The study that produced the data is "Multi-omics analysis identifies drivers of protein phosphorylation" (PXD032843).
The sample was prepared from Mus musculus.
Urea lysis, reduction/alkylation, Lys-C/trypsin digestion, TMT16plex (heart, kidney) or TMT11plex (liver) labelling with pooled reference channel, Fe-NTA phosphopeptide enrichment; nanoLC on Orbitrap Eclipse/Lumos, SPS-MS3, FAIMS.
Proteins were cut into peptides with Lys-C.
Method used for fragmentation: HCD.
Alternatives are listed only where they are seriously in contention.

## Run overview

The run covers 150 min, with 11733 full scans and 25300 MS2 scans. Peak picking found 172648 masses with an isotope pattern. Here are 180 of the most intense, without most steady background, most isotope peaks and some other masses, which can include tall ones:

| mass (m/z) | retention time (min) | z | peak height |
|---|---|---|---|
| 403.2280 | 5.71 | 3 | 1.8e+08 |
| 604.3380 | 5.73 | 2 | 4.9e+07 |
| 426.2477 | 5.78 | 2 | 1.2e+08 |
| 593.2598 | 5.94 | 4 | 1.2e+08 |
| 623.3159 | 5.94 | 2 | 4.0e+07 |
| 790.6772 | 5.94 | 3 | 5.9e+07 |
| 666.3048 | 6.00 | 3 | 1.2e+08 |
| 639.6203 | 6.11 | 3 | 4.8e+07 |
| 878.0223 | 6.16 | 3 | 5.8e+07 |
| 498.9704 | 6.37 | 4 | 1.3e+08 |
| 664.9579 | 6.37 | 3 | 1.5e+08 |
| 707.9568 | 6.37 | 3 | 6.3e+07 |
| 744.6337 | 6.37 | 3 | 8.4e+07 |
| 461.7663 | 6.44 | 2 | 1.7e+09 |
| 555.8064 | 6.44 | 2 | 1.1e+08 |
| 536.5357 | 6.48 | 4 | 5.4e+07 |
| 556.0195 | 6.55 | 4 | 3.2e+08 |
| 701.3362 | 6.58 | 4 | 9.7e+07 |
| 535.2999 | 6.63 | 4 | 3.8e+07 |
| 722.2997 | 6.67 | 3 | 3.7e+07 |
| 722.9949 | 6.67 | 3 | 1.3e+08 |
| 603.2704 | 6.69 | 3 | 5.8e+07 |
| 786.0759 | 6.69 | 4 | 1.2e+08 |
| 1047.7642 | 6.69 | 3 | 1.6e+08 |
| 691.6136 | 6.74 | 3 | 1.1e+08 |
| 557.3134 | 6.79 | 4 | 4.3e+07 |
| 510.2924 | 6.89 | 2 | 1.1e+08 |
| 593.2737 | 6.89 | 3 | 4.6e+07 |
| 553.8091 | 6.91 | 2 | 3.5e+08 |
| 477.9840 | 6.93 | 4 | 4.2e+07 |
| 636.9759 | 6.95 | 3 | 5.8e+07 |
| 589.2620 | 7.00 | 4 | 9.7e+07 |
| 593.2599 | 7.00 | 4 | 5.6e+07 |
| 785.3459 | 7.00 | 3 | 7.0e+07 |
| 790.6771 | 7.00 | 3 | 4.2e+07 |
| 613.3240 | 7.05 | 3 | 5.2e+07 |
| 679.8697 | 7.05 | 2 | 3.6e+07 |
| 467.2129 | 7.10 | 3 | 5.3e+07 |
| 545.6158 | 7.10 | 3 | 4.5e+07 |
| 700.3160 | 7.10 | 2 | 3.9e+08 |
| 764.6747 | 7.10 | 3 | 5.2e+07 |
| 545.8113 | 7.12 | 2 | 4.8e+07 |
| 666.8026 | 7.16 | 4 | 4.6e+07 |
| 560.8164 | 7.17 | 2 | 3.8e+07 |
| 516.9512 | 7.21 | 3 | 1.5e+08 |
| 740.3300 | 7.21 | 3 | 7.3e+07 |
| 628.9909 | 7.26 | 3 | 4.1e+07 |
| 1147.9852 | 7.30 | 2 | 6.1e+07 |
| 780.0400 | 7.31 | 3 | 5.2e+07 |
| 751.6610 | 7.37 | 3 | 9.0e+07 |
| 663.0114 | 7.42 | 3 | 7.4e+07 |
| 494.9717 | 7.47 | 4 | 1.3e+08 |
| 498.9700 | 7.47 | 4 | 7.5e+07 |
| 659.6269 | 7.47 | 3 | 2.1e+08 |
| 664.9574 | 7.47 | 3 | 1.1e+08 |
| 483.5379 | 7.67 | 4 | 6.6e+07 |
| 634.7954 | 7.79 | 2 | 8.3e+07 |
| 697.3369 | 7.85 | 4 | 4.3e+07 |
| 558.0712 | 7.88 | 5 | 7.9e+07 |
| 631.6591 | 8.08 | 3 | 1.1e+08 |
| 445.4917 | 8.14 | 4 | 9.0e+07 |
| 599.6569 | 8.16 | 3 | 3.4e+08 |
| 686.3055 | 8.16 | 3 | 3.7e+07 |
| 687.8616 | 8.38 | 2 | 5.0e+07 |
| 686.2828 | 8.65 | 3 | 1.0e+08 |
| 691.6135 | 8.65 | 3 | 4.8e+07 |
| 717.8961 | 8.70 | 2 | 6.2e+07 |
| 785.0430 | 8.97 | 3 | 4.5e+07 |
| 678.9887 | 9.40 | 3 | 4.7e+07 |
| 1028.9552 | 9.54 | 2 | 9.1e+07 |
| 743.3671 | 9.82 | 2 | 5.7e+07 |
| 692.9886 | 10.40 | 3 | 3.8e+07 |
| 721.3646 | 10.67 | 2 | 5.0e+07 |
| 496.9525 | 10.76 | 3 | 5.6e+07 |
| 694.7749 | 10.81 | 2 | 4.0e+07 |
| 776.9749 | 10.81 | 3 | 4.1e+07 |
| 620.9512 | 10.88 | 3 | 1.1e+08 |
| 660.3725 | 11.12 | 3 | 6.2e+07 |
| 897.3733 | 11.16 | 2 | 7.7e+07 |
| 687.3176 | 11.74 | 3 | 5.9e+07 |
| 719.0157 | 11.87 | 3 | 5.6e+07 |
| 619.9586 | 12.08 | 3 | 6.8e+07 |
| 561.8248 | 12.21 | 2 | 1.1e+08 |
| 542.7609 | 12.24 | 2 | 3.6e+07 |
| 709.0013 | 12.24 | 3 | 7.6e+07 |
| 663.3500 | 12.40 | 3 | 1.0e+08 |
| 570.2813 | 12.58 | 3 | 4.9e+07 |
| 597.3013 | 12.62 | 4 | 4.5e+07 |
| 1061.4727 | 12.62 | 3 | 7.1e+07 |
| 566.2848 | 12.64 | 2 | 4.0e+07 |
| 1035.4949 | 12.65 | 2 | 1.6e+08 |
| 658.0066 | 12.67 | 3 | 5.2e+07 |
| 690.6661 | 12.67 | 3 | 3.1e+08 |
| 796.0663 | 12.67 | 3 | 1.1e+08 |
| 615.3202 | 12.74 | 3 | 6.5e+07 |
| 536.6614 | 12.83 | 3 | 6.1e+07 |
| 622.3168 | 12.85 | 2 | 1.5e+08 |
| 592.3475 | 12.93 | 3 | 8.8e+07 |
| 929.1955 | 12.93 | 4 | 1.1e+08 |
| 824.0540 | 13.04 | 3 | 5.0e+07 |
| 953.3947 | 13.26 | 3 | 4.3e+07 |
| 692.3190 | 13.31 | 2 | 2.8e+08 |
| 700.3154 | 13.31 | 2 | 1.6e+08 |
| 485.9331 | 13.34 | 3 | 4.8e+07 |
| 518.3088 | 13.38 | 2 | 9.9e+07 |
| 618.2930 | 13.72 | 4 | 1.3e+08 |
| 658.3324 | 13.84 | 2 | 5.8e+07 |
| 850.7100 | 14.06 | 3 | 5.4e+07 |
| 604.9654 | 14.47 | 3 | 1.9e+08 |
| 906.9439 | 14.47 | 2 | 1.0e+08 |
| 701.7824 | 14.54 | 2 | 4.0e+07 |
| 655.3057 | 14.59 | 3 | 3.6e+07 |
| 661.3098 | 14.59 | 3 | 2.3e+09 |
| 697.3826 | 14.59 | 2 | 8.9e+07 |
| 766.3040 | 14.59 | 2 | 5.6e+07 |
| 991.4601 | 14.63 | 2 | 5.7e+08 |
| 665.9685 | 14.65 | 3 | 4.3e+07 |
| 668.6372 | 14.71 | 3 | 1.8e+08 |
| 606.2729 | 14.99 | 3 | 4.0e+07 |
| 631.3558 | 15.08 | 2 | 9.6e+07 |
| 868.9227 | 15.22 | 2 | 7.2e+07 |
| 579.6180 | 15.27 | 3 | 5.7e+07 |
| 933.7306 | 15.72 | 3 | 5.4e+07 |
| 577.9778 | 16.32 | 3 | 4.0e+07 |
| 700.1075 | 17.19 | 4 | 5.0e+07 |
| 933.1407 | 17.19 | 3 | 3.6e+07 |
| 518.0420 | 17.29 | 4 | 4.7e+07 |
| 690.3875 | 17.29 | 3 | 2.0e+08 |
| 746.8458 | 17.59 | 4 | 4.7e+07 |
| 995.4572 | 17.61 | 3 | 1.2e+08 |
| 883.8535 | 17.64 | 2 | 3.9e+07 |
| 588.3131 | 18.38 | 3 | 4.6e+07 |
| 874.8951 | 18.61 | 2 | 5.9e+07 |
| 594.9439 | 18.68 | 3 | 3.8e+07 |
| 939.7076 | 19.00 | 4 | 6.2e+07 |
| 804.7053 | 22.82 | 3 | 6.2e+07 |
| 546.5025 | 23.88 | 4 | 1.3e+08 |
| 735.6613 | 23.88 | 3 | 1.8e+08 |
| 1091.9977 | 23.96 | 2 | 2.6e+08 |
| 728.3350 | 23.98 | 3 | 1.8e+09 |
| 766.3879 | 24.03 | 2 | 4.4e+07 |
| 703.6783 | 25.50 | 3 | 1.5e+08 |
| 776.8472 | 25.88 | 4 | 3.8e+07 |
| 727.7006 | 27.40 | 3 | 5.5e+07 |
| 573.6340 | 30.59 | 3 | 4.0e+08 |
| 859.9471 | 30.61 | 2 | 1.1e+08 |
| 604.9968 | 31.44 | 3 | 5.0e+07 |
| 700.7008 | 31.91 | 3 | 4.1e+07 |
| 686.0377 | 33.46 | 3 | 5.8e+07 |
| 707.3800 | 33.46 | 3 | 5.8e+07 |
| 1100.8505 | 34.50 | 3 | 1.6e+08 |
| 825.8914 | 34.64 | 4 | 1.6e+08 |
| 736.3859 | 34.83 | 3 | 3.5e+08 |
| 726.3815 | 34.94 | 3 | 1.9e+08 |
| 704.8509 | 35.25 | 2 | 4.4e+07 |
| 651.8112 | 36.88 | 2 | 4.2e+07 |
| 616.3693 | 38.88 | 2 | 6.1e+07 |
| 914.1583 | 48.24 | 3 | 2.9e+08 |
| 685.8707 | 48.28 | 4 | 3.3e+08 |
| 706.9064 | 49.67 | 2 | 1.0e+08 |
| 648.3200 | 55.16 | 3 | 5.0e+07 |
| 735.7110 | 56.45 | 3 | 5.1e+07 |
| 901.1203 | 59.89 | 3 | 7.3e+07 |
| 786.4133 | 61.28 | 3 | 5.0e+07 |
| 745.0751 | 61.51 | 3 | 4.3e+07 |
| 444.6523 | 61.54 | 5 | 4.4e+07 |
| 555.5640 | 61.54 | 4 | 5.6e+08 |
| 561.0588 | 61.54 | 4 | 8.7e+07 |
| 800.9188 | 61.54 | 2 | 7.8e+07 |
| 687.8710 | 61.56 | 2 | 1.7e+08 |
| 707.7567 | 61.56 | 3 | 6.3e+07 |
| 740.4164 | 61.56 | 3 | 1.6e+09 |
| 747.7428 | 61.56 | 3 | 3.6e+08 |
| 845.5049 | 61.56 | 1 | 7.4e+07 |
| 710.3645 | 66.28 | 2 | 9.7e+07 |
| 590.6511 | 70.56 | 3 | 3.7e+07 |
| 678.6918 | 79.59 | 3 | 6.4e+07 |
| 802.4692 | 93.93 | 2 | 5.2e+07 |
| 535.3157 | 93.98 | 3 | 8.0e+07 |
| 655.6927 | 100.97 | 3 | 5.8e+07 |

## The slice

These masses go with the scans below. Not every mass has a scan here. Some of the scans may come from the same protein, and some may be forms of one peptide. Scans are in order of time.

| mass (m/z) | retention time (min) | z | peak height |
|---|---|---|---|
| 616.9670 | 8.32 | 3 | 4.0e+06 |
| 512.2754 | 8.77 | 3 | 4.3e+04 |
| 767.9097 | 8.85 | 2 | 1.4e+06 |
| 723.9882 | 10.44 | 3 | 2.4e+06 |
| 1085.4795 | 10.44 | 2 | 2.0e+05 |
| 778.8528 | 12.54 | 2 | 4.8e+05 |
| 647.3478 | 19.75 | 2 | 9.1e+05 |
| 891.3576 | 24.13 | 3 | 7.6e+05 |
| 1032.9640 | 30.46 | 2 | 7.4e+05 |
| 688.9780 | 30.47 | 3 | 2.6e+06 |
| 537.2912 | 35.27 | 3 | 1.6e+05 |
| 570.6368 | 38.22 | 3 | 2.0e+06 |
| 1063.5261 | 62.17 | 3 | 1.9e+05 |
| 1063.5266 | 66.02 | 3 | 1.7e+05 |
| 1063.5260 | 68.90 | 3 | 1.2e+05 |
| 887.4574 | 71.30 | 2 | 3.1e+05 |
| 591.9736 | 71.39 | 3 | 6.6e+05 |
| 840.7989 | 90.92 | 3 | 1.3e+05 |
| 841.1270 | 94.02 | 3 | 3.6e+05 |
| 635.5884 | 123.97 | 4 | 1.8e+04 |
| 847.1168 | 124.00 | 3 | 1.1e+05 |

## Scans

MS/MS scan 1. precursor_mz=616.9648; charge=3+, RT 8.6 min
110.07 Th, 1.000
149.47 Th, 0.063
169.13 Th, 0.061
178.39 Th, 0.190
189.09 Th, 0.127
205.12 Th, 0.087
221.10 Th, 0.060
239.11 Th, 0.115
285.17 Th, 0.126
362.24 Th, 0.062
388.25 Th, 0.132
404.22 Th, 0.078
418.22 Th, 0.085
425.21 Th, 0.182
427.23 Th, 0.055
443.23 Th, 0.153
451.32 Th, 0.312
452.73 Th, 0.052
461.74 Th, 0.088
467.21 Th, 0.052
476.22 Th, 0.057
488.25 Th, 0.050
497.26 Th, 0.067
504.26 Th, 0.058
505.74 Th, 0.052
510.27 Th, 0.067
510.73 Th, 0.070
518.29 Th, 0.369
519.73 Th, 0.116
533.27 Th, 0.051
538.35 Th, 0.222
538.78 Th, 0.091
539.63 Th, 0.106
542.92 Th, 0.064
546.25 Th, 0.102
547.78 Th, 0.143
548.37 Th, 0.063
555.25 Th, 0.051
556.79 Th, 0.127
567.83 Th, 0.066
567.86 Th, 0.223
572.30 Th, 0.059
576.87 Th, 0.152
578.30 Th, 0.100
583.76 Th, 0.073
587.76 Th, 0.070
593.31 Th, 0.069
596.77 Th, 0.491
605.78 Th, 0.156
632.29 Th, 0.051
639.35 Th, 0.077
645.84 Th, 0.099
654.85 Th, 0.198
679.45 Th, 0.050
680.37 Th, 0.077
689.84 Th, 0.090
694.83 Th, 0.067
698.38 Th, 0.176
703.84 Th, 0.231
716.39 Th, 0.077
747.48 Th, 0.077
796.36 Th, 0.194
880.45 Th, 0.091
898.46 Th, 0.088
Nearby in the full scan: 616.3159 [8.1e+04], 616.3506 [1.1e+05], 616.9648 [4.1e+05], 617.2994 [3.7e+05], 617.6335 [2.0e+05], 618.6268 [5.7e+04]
Putative peptide: (+304.21)-GSS(+79.97)PTHSATPVHTSV (prob. 0.80); or (+304.21)-GS(+79.97)SPTHSATPVHTSV (prob. 0.15)
Too few site-determining ions to place the modification firmly.
Marked peaks (best match):
  110.07 Imm-H
  189.09 TS internal
  205.12 y2
  221.10 TH-H2O internal
  239.11 TH internal
  362.24 b1
  425.21 y4-H2O
  427.23 b6-H3PO4^2+
  443.23 y4
  467.21 b6-H2O^2+
  476.22 b6^2+
  510.73 b7-H2O^2+
  518.29 b3-H3PO4
  519.73 b7^2+
  546.25 b8-H2O^2+
  555.25 b8^2+
  556.79 b9-H3PO4^2+
  596.77 b9-H2O^2+
  605.78 b9^2+
  639.35 y6
  654.85 b11-H3PO4^2+
  694.83 b11-H2O^2+
  703.84 b11^2+
  716.39 b5-H3PO4
  796.36 b5-H2O
  880.45 y9-H2O
  898.46 y9

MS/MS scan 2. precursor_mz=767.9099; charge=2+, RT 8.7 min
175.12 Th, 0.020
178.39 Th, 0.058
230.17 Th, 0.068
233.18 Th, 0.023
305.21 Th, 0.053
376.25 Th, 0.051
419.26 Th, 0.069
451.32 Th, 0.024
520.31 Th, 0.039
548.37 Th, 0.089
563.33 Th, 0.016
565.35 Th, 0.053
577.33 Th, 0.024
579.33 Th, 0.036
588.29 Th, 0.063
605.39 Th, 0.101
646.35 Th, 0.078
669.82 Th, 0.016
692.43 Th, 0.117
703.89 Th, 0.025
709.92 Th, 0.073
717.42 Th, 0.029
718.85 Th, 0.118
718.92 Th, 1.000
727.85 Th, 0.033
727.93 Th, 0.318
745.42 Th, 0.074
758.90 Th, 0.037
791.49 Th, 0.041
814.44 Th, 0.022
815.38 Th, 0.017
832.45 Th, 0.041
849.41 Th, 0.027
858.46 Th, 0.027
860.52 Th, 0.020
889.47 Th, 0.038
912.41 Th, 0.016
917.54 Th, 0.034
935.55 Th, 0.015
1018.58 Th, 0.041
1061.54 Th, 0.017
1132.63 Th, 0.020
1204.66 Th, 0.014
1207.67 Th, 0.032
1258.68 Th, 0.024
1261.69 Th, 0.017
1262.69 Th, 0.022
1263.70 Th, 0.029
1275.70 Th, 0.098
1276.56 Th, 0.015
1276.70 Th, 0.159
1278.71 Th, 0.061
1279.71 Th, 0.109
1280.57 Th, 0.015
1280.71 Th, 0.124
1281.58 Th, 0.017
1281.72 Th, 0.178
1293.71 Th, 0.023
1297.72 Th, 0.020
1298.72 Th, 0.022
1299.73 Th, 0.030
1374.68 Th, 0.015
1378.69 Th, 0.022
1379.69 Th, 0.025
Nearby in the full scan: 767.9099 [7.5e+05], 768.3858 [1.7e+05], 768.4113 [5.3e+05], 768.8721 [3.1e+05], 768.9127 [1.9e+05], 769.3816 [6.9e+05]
Putative peptide: (+304.21)-NTGS(+79.97)VSGPK(+304.21) (prob. 0.99)
Marked peaks:
  305.21 tag ion
  419.26 b1
  451.32 y1
  520.31 b2
  548.37 y2
  577.33 b3
  605.39 y3
  646.35 b4-H3PO4
  692.43 y4
  718.92 parent-H3PO4^2+
  745.42 b5-H3PO4
  758.90 parent-H2O^2+
  791.49 y5
  832.45 b6-H3PO4
  860.52 y6-H3PO4
  889.47 b7-H3PO4
  912.41 b6-H2O
  917.54 y7-H3PO4
  1018.58 y8-H3PO4

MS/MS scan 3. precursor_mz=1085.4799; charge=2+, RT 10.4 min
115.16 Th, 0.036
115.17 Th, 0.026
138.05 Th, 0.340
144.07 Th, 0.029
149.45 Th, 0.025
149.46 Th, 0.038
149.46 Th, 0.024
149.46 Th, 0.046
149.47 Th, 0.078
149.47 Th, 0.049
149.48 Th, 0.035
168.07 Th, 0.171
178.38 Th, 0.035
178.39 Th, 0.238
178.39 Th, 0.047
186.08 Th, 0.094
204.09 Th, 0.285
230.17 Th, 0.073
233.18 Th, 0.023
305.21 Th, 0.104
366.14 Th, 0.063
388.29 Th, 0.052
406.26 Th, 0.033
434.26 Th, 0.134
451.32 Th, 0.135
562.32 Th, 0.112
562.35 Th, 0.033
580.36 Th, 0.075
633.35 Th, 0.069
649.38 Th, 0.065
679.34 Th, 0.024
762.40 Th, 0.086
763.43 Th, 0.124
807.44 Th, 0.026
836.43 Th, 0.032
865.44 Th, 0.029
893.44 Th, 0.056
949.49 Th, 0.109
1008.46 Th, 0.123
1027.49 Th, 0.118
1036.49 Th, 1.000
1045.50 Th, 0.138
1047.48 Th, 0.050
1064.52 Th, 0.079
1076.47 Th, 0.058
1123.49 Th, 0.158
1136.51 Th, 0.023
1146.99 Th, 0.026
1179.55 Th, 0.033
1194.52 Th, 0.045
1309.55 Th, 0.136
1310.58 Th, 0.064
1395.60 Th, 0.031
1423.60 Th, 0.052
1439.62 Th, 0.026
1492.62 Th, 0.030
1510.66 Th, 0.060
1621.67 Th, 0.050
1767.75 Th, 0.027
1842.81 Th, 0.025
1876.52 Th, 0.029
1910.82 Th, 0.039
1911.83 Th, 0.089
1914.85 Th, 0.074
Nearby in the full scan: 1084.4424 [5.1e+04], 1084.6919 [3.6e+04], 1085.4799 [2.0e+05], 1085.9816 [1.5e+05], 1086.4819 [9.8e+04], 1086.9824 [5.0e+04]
Putative peptide: (+304.21)-EQAEMDDADNS(+79.97)EK(+304.21) (prob. 0.99)
Marked peaks:
  305.21 tag ion
  406.26 a1
  434.26 b1
  451.32 y1
  562.32 b2
  562.35 y2-H2O
  580.36 y2
  633.35 b3
  649.38 y3-H3PO4
  762.40 b4
  763.43 y4-H3PO4
  865.44 a5
  893.44 b5
  949.49 y6-H3PO4
  1008.46 b6
  1036.49 parent-H3PO4^2+
  1064.52 y7-H3PO4
  1076.47 parent-H2O^2+
  1123.49 b7
  1179.55 y8-H3PO4
  1194.52 b8
  1309.55 b9
  1310.58 y9-H3PO4
  1395.60 a10
  1423.60 b10
  1439.62 y10-H3PO4
  1492.62 b11-H3PO4
  1510.66 y11-H3PO4
  1621.67 b12-H3PO4

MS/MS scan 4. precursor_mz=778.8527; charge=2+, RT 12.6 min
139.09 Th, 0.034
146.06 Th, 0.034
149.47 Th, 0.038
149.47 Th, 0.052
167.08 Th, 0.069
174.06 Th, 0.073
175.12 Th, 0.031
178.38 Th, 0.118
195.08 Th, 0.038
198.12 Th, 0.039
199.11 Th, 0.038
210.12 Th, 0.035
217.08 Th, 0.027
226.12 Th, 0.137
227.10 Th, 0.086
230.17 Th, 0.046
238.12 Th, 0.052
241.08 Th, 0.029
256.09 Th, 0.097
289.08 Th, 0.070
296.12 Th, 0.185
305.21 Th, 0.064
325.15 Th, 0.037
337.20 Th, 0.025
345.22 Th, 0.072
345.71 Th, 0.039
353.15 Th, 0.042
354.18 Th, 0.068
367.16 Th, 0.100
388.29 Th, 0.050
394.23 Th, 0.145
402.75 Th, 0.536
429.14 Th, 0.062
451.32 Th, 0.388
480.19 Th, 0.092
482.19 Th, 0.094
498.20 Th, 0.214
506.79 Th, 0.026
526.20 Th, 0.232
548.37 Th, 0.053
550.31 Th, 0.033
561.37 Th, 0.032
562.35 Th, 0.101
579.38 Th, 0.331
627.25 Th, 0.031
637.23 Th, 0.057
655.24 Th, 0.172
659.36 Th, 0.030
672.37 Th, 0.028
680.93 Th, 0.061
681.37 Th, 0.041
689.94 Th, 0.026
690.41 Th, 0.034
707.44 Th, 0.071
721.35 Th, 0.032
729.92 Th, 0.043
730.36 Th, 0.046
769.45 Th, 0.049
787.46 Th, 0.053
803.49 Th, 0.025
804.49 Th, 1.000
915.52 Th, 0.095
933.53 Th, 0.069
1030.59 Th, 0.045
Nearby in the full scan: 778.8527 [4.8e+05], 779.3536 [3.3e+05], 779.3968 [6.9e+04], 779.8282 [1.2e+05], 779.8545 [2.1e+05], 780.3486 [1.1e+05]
Putative peptide: (+42.01)-MDAS(+79.97)PEPQQK(+304.21) (prob. 0.99)
Marked peaks:
  146.06 a1
  174.06 b1
  198.12 PQ-CO internal
  199.11 PE-CO internal
  226.12 PQ internal
  227.10 PE internal
  289.08 b2
  305.21 tag ion
  354.18 PQQ internal
  429.14 b4-H3PO4
  451.32 y1
  506.79 y6-H2O^2+
  526.20 b5-H3PO4
  550.31 y7-H3PO4^2+
  561.37 y2-H2O
  562.35 y2-NH3
  579.38 y2
  655.24 b6-H3PO4
  690.41 y3-NH3
  707.44 y3
  787.46 y4-NH3
  804.49 y4
  915.52 y5-H2O
  933.53 y5
  1030.59 y6

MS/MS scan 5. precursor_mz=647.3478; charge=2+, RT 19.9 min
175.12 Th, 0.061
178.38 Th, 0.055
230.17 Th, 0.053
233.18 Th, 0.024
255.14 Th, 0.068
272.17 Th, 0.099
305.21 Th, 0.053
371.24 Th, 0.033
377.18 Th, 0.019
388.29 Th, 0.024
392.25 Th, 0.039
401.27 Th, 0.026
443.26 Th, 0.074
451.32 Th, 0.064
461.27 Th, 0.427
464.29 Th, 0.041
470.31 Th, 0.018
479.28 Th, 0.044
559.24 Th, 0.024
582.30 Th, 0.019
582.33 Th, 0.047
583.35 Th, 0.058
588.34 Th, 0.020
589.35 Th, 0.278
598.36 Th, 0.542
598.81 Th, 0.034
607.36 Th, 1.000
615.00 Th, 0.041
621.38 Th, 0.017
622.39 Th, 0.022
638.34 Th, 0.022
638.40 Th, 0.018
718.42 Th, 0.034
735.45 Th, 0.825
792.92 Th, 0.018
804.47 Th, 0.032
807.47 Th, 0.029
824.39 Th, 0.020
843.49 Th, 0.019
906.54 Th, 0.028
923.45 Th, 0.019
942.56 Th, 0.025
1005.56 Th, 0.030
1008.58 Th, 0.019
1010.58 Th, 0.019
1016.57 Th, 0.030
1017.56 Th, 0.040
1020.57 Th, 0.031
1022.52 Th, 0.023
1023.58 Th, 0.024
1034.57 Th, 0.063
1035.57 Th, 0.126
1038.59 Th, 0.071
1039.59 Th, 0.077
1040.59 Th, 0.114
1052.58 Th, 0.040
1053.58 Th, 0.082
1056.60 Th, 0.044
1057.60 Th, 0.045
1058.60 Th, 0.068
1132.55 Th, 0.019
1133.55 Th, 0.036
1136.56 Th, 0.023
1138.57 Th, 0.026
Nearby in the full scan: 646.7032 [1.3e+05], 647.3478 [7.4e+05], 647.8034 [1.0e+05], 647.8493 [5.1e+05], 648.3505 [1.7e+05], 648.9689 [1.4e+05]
Putative peptide: (+304.21)-SS(+79.97)PPAVVPR (prob. 0.98)
Marked peaks:
  175.12 y1
  255.14 y2-NH3
  272.17 y2
  305.21 tag ion
  371.24 y3
  392.25 b1
  461.27 b2-H3PO4
  464.29 PPAVV internal
  470.31 y4
  559.24 b2
  598.36 parent-H3PO4^2+
  638.34 parent-H2O^2+
  638.40 y6
  718.42 y7-NH3
  735.45 y7
  804.47 y8-H3PO4
  824.39 b5
  923.45 b6
  1022.52 b7

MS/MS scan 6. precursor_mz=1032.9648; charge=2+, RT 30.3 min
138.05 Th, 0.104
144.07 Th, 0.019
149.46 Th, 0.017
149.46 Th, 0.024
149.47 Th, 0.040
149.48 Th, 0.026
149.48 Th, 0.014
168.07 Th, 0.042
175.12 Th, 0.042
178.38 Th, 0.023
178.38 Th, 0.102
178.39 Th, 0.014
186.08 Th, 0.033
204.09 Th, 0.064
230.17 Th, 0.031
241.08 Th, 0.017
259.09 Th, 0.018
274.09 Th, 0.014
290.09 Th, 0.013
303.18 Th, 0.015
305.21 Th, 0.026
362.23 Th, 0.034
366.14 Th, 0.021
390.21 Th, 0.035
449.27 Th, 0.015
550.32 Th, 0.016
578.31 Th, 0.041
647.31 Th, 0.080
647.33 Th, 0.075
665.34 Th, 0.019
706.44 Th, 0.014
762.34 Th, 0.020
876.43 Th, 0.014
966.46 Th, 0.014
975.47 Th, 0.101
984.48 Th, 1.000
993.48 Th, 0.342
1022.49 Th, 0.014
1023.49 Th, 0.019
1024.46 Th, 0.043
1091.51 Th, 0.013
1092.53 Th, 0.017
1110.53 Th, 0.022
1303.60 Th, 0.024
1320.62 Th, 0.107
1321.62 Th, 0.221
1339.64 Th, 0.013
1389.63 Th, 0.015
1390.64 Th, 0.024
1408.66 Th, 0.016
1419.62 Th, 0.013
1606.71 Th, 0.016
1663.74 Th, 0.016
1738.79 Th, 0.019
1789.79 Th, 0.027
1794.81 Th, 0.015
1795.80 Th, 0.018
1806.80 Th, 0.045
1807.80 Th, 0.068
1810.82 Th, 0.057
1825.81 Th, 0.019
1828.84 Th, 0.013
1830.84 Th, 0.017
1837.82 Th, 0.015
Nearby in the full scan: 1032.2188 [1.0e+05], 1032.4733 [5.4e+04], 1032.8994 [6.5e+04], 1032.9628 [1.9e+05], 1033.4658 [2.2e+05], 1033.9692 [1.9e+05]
Putative peptide: (+304.21)-GSESPNS(+79.97)FLDQESQR (prob. 0.98)
Marked peaks:
  175.12 y1
  303.18 y2
  305.21 tag ion
  362.23 b1
  390.21 y3
  449.27 b2
  550.32 a3
  578.31 b3
  647.31 y5
  647.33 b4-H2O
  665.34 b4
  762.34 y6
  1022.49 y8
  1091.51 y9-H3PO4
  1092.53 b8-H3PO4
  1303.60 b9
  1389.63 y12-H3PO4
  1390.64 y12-H3PO4 isotope

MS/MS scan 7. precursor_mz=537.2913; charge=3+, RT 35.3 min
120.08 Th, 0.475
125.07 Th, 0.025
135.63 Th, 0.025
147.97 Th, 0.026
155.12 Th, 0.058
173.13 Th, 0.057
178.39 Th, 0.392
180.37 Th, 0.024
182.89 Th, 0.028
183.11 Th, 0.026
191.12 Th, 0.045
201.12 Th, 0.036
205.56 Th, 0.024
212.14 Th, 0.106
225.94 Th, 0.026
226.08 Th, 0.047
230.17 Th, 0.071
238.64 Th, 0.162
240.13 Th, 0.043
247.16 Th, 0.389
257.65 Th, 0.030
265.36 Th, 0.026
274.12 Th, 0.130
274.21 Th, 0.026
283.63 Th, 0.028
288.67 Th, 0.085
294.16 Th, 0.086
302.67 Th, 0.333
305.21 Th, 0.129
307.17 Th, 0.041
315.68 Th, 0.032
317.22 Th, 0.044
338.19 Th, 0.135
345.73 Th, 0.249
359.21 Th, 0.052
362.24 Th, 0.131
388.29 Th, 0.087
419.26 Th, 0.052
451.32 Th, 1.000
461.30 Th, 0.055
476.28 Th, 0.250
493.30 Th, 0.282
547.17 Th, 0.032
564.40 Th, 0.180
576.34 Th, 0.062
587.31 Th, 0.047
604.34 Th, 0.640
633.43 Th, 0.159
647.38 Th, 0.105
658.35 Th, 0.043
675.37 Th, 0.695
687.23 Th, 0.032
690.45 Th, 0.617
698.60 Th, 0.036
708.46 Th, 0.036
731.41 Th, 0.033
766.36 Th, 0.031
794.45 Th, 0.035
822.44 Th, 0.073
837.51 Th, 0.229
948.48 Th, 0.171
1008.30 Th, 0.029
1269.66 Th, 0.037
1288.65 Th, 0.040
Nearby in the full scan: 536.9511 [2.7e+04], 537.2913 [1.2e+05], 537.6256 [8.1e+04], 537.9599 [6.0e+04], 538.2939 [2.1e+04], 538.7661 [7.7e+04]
Putative peptide: (+304.21)-GNQAFGS(+79.97)LK(+304.21) (prob. 0.99)
Marked peaks:
  120.08 Imm-F
  305.21 tag ion
  317.22 y3-H3PO4^2+
  345.73 y4-H3PO4^2+
  362.24 b1
  419.26 y5-H3PO4^2+
  451.32 y1
  476.28 b2
  564.40 y2
  576.34 a3
  587.31 b3-NH3
  604.34 b3
  633.43 y3-H3PO4
  647.38 a4
  658.35 b4-NH3
  675.37 b4
  690.45 y4-H3PO4
  731.41 y3
  794.45 a5
  822.44 b5
  837.51 y5-H3PO4
  948.48 b7-H3PO4

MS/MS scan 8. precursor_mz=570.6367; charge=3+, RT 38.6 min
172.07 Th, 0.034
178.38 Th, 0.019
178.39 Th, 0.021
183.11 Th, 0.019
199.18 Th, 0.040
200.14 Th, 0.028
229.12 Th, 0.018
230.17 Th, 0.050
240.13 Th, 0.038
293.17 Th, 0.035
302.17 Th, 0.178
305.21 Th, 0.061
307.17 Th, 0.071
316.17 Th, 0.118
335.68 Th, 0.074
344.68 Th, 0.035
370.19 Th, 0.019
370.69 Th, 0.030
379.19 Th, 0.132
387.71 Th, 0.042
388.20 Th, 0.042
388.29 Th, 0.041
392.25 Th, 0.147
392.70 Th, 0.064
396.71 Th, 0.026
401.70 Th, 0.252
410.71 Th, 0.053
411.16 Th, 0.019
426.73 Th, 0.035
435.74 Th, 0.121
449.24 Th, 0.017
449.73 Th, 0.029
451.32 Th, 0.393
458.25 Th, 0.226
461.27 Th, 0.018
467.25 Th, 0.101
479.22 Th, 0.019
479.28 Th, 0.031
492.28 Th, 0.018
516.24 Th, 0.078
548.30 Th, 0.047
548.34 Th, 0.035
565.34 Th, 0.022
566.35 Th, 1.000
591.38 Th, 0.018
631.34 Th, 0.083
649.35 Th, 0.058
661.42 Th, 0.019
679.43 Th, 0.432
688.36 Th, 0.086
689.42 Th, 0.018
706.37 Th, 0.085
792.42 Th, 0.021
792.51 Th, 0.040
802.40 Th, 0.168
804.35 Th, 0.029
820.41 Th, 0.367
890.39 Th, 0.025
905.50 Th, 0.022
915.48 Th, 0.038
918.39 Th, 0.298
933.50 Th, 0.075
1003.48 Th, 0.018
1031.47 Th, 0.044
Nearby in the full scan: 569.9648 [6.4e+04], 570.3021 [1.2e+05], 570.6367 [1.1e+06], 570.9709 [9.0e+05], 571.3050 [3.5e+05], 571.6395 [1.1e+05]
Putative peptide: (+304.21)-SSS(+79.97)TGNLLDK(+304.21) (prob. 0.75); or (+304.21)-SSST(+79.97)GNLLDK(+304.21) (prob. 0.15); or (+304.21)-SS(+79.97)STGNLLDK(+304.21) (prob. 0.05)
Too few site-determining ions to place the modification firmly.
Marked peaks (best match):
  172.07 GN internal
  229.12 LD internal
  305.21 tag ion
  392.25 b1
  451.32 y1
  461.27 b2-H2O
  479.28 b2
  548.30 b3-H3PO4
  548.34 y2-H2O
  566.35 y2
  649.35 b4-H3PO4
  661.42 y3-H2O
  679.43 y3
  706.37 b5-H3PO4
  792.51 y4
  804.35 b5
  820.41 b6-H3PO4
  890.39 a6
  918.39 b6
  933.50 b7-H3PO4
  1003.48 a7
  1031.47 b7

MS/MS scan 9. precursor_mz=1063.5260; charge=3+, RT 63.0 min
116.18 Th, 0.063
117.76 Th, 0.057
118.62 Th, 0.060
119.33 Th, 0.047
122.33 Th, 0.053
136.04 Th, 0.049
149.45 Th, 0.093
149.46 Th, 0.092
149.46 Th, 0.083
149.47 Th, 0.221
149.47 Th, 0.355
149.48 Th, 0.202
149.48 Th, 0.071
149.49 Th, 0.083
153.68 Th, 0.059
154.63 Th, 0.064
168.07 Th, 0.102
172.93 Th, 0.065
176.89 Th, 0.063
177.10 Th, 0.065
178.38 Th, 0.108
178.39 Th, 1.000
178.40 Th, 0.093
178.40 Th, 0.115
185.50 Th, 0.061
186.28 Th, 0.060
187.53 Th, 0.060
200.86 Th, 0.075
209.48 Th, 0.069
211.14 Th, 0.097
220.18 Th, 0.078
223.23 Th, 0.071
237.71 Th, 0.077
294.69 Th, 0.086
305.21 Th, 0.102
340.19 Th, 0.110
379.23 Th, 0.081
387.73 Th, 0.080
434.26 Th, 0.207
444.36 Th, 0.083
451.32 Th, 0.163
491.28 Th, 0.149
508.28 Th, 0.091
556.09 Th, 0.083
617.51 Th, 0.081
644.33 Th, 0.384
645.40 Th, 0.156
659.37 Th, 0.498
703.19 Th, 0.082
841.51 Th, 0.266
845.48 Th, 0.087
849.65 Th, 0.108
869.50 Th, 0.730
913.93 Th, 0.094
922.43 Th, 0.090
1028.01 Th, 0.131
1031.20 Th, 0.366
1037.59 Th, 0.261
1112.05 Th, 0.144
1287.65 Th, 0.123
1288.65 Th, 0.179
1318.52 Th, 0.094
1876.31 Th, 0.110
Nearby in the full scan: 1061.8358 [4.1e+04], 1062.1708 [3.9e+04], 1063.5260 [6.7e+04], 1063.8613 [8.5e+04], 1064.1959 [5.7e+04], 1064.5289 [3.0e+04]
Putative peptide: (+304.21)-EGPAPIPAPLEATGS(+79.97)EPTEDAEGHK(+304.21) (prob. 0.55); or (+304.21)-EGPAPIPAPLEAT(+79.97)GSEPTEDAEGHK(+304.21) (prob. 0.40)
Too few site-determining ions to place the modification firmly.
Marked peaks (best match):
  294.69 y2^2+
  305.21 tag ion
  340.19 PLE internal
  379.23 PAPI internal
  387.73 y4^2+
  434.26 b1
  451.32 y1
  491.28 b2
  508.28 PAPLE internal
  644.33 y9^2+
  645.40 y3
  659.37 b4
  841.51 a6
  845.48 y5
  869.50 b6
  922.43 y15-H3PO4^2+
  1037.59 b8
  1287.65 y9
  1288.65 y9 isotope

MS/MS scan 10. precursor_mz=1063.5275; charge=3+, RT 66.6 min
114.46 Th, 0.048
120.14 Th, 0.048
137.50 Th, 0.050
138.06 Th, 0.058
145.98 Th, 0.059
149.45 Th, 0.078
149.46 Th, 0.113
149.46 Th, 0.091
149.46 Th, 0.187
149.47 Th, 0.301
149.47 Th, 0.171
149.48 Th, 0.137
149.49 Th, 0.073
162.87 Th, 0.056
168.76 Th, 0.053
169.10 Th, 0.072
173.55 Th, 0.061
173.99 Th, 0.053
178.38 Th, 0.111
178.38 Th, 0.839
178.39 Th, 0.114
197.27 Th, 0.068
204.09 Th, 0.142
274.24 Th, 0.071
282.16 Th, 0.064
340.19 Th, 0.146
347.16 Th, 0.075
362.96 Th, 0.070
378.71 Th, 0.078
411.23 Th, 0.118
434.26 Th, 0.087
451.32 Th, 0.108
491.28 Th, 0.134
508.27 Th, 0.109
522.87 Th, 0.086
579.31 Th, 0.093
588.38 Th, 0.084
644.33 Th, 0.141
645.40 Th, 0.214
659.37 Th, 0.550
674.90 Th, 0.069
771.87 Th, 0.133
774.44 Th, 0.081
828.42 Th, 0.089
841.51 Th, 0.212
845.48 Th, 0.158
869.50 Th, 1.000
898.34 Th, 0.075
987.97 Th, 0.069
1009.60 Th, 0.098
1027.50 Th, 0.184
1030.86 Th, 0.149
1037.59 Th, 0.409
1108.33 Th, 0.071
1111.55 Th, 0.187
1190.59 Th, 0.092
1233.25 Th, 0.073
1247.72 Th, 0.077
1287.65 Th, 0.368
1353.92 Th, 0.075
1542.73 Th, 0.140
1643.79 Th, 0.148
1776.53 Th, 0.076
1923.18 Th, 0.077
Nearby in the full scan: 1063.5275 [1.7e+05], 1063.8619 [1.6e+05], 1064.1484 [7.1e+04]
Putative peptide: (+304.21)-EGPAPIPAPLEATGS(+79.97)EPTEDAEGHK(+304.21) (prob. 0.98)
Marked peaks:
  169.10 PA internal
  340.19 PLE internal
  411.23 APLE internal
  434.26 b1
  451.32 y1
  491.28 b2
  508.27 PAPLE internal
  579.31 PAPLEA internal
  588.38 y2
  644.33 y9^2+
  645.40 y3
  659.37 b4
  771.87 y12-H3PO4^2+
  774.44 y4
  841.51 a6
  845.48 y5
  869.50 b6
  1009.60 a8
  1027.50 y17-H3PO4^2+
  1030.86 parent-H3PO4^3+
  1037.59 b8
  1111.55 y19-H3PO4^2+
  1190.59 y8
  1247.72 b10
  1287.65 y9
  1542.73 y12-H3PO4
  1643.79 y13-H3PO4

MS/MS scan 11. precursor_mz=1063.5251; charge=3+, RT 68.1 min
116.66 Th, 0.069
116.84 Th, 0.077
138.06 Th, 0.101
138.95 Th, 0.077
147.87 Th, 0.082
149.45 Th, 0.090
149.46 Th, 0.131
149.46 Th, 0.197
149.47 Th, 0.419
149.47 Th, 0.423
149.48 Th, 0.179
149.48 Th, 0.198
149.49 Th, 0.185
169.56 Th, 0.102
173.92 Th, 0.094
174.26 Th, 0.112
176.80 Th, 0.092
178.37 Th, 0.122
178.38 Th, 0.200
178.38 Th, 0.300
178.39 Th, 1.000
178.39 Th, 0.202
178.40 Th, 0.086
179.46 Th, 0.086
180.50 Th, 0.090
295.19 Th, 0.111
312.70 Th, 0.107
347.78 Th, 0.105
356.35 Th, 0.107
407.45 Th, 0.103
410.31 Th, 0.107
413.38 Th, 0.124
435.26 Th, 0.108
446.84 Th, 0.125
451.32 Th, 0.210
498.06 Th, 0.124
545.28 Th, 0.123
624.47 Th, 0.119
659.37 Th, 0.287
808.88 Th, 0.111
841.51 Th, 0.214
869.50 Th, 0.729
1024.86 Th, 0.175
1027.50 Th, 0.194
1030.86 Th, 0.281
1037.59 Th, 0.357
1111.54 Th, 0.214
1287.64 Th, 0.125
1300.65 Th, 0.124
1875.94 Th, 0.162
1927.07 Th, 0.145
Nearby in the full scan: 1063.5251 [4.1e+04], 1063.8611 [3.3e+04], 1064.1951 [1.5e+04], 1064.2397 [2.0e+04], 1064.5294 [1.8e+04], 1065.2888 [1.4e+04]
Same precursor as scan 10, but 2 min later. Shared peaks include scan 10's b4, b6, b8, y1 and y9.
Putative peptide: (+304.21)-EGPAPIPAPLEATGS(+79.97)EPTEDAEGHK(+304.21) (prob. 0.55); or (+304.21)-EGPAPIPAPLEAT(+79.97)GSEPTEDAEGHK(+304.21) (prob. 0.35)
Too few site-determining ions to place the modification firmly.
Marked peaks (best match):
  451.32 y1
  545.28 y7^2+
  659.37 b4
  841.51 a6
  869.50 b6
  1027.50 y17-H3PO4^2+
  1030.86 parent-H3PO4^3+
  1037.59 b8
  1111.54 y19-H3PO4^2+
  1287.64 y9

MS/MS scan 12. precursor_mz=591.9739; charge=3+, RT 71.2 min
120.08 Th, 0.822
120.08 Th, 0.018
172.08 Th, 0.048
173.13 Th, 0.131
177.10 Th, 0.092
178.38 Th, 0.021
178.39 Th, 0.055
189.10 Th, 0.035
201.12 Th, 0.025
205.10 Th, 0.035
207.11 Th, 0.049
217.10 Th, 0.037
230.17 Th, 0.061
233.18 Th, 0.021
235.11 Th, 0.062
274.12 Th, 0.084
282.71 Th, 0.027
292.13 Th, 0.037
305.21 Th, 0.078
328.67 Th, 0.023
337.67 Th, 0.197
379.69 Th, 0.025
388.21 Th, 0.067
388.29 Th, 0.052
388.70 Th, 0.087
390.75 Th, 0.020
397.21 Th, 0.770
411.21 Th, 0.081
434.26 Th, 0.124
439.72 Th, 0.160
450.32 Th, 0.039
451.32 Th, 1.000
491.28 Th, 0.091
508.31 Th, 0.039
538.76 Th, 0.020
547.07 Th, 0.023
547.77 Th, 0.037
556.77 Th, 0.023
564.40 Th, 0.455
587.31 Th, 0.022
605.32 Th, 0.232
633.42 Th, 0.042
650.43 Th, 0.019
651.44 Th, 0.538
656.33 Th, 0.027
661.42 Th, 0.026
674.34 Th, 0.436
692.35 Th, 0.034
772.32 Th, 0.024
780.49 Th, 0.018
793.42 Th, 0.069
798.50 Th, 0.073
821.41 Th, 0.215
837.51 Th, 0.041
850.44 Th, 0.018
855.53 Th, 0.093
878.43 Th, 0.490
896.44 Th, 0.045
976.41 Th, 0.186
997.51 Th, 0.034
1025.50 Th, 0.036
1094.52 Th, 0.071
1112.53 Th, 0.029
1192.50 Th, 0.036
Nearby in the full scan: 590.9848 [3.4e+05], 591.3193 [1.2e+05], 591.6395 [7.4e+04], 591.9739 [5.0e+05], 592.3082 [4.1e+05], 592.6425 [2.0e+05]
Putative peptide: (+304.21)-EGNS(+79.97)FGFSLK(+304.21) (prob. 0.99)
Marked peaks:
  120.08 Imm-F
  172.08 GN internal
  173.13 SL-CO internal
  177.10 FG-CO internal
  201.12 SL internal
  205.10 FG internal
  207.11 FS-CO internal
  217.10 FS-H2O internal
  235.11 FS internal
  274.12 GFS-H2O internal
  282.71 y2^2+
  292.13 GFS internal
  305.21 tag ion
  390.75 y4-H2O^2+
  434.26 b1
  451.32 y1
  491.28 b2
  564.40 y2
  587.31 b3-H2O
  605.32 b3
  633.42 y3-H2O
  651.44 y3
  674.34 b4-H3PO4
  772.32 b4
  780.49 y4-H2O
  798.50 y4
  821.41 b5-H3PO4
  837.51 y5-H2O
  855.53 y5
  878.43 b6-H3PO4
  976.41 b6
  1025.50 b7-H3PO4
  1112.53 b8-H3PO4
  1192.50 b8-H2O

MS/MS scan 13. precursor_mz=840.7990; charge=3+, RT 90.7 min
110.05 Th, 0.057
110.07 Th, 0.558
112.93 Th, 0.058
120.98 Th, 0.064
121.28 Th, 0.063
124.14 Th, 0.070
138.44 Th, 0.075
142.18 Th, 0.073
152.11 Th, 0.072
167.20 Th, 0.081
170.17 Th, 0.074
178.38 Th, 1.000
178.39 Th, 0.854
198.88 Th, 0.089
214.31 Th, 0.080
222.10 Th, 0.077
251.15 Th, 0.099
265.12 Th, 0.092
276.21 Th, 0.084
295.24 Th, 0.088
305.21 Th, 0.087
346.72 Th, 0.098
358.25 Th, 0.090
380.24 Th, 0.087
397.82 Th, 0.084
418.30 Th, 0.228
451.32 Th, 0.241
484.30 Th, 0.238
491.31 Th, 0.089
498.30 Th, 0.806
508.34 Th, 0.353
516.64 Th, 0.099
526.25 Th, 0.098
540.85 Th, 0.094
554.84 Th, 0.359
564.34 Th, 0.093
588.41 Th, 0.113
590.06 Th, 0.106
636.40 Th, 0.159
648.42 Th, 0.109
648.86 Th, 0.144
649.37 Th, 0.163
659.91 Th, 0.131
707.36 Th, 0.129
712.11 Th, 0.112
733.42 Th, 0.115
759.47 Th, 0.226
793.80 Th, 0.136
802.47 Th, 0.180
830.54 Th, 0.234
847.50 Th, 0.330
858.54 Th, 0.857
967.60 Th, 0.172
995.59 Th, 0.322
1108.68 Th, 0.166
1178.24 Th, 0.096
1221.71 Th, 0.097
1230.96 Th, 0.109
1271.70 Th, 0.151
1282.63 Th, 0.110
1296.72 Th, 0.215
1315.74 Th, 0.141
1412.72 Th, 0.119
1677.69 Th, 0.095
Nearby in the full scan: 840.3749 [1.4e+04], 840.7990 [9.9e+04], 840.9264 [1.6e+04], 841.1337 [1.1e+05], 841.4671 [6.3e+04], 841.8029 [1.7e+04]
Putative peptide: (+304.21)-LGINGVHLPLSTS(+79.97)PNQGK(+304.21) (prob. 0.75); or (+304.21)-LGINGVHLPLS(+79.97)TSPNQGK(+304.21) (prob. 0.15); or (+304.21)-LGINGVHLPLST(+79.97)SPNQGK(+304.21) (prob. 0.10)
Too few site-determining ions to place the modification firmly.
Marked peaks (best match):
  110.07 Imm-H
  251.15 HL internal
  305.21 tag ion
  418.30 b1
  451.32 y1
  491.31 y2-NH3
  498.30 b7^2+
  508.34 y2
  554.84 b8^2+
  588.41 b3
  636.40 y3
  659.91 b10^2+
  733.42 y4-NH3
  759.47 b5
  830.54 a6
  847.50 y5
  858.54 b6
  967.60 a7
  995.59 b7
  1108.68 b8

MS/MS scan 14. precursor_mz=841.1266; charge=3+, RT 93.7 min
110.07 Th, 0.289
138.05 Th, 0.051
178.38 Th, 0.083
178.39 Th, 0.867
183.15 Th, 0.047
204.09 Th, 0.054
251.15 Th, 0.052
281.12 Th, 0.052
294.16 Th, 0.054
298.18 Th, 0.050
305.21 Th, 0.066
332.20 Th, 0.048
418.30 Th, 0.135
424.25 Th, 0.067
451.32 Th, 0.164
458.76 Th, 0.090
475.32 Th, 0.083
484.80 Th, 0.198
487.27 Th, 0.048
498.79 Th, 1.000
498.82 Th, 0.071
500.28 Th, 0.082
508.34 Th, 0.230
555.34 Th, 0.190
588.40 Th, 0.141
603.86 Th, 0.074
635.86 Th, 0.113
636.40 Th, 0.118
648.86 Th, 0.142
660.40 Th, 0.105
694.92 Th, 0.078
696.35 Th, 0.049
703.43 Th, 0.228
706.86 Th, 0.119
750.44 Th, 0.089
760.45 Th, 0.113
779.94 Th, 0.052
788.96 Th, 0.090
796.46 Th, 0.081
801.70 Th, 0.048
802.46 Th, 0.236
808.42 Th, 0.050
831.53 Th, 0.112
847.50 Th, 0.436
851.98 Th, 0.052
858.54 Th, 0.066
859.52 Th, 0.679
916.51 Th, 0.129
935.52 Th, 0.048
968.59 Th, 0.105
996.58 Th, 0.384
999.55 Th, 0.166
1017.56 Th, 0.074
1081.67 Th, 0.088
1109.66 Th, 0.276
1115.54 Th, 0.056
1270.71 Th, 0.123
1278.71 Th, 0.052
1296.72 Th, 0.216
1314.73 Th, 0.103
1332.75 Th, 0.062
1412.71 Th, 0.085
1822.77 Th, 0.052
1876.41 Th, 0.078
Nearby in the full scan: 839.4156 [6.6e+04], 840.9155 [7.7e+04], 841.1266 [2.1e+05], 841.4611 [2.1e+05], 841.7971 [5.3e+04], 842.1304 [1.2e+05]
Putative peptide: (+304.21)-LGIN(+0.98)GVHLPLST(+79.97)SPNQGK(+304.21) (prob. 0.90)
Marked peaks:
  110.07 Imm-H
  251.15 HL internal
  294.16 GVH internal
  298.18 PLS internal
  305.21 tag ion
  418.30 b1
  424.25 y5^2+
  451.32 y1
  458.76 y6-H2O^2+
  475.32 b2
  498.79 b7^2+
  508.34 y2
  555.34 b8^2+
  588.40 b3
  603.86 b9^2+
  636.40 y3
  660.40 b10^2+
  694.92 b11-H2O^2+
  703.43 b4
  706.86 y10^2+
  750.44 y4
  760.45 b5
  788.96 b13-H3PO4^2+
  831.53 a6
  847.50 y5
  859.52 b6
  916.51 y6-H2O
  968.59 a7
  996.58 b7
  1017.56 y7-H3PO4
  1081.67 a8
  1109.66 b8
  1115.54 y7
  1314.73 y10-H3PO4
  1412.71 y10

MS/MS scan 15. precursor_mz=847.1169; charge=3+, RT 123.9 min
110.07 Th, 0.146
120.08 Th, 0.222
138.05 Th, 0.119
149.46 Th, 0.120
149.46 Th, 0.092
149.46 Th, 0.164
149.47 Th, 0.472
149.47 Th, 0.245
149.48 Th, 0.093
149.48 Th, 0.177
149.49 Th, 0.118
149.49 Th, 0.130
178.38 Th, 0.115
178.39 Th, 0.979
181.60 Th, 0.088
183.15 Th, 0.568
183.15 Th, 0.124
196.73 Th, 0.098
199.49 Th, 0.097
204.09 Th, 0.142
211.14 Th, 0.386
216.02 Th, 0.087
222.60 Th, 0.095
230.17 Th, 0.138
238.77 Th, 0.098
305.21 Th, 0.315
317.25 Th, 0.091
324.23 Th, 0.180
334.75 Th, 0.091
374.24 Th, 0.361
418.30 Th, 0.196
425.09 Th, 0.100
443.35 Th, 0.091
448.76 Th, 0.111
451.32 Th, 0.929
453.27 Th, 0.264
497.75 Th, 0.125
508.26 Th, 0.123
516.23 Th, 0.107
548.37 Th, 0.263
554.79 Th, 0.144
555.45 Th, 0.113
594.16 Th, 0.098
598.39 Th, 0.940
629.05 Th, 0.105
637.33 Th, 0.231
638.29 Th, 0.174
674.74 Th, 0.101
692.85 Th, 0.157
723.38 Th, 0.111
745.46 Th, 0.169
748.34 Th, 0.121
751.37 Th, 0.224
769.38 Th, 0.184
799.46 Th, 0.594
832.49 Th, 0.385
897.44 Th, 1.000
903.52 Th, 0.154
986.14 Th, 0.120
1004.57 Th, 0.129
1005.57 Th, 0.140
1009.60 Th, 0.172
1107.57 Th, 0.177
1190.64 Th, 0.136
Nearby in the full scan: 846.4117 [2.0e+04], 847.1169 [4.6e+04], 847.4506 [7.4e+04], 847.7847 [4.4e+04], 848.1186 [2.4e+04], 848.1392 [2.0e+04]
Putative peptide: (+304.21)-S(+79.97)PSLQPIIEGETASFFK(+304.21) (prob. 0.99)
Marked peaks:
  120.08 Imm-F
  305.21 tag ion
  324.23 PII internal
  451.32 y1
  453.27 PIIE internal
  598.39 y2
  638.29 b3-H2O
  745.46 y3
  751.37 b4-H2O
  769.38 b4
  799.46 b5-H3PO4
  832.49 y4
  897.44 b5
  903.52 y5
  1004.57 y6
  1005.57 y6 isotope
  1009.60 b7-H3PO4
  1107.57 b7
  1190.64 y8

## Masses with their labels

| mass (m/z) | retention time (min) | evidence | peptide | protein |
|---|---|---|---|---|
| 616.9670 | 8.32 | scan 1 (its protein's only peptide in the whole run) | (+304.21)-GSS(+79.97)PTHSATPVHTSV (site uncertain) | Mtmr1 (rests on one peptide) |
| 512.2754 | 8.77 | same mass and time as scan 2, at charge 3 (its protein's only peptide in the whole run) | (+304.21)-NTGS(+79.97)VSGPK(+304.21) | Slc12a1 (rests on one peptide) |
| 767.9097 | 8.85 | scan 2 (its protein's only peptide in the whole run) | (+304.21)-NTGS(+79.97)VSGPK(+304.21) | Slc12a1 (rests on one peptide) |
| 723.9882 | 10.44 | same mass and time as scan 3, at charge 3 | (+304.21)-EQAEMDDADNS(+79.97)EK(+304.21) | Prp4k |
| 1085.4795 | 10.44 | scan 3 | (+304.21)-EQAEMDDADNS(+79.97)EK(+304.21) | Prp4k |
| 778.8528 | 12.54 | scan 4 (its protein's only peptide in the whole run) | (+42.01)-MDAS(+79.97)PEPQQK(+304.21) | Slc26a1 (rests on one peptide) |
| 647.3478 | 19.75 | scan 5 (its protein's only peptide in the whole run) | (+304.21)-SS(+79.97)PPAVVPR | Myo15b (rests on one peptide) |
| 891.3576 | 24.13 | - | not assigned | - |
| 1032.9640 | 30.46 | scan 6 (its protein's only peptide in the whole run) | (+304.21)-GSESPNS(+79.97)FLDQESQR | Cnksr3 (rests on one peptide) |
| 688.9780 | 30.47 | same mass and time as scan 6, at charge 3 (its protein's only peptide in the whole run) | (+304.21)-GSESPNS(+79.97)FLDQESQR | Cnksr3 (rests on one peptide) |
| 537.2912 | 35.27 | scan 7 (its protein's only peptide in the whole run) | (+304.21)-GNQAFGS(+79.97)LK(+304.21) | Scel (rests on one peptide) |
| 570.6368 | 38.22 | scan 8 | (+304.21)-SSS(+79.97)TGNLLDK(+304.21) (site uncertain) | Baiap2 |
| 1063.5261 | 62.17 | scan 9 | (+304.21)-EGPAPIPAPLEATGS(+79.97)EPTEDAEGHK(+304.21) (site uncertain) | Pdzk1 |
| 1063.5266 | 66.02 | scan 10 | (+304.21)-EGPAPIPAPLEATGS(+79.97)EPTEDAEGHK(+304.21) | Pdzk1 |
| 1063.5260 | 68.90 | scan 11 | (+304.21)-EGPAPIPAPLEATGS(+79.97)EPTEDAEGHK(+304.21) (site uncertain) | Pdzk1 |
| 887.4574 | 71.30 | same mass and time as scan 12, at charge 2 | (+304.21)-EGNS(+79.97)FGFSLK(+304.21) | Pdzk1 |
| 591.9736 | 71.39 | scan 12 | (+304.21)-EGNS(+79.97)FGFSLK(+304.21) | Pdzk1 |
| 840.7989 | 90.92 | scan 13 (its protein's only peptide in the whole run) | (+304.21)-LGINGVHLPLSTS(+79.97)PNQGK(+304.21) (site uncertain) | Myo15b (rests on one peptide) |
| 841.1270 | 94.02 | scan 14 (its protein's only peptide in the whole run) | (+304.21)-LGIN(+0.98)GVHLPLST(+79.97)SPNQGK(+304.21) | Myo15b (rests on one peptide) |
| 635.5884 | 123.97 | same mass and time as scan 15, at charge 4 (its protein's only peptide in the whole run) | (+304.21)-S(+79.97)PSLQPIIEGETASFFK(+304.21) | Fam13a (rests on one peptide) |
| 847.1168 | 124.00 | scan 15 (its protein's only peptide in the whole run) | (+304.21)-S(+79.97)PSLQPIIEGETASFFK(+304.21) | Fam13a (rests on one peptide) |

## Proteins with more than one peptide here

- Scans 5, 13 and 14: 2 peptides of Myosin XVB (Myo15b, I7HPW8). These scans cover residues 2134-2160 of its 3033 residues.
- Scans 9, 10, 11 and 12: 2 peptides of Na(+)/H(+) exchange regulatory cofactor NHE-RF3 (Pdzk1, Q9JIL4). These scans cover residues 141-150 and 351-375 of its 519 residues.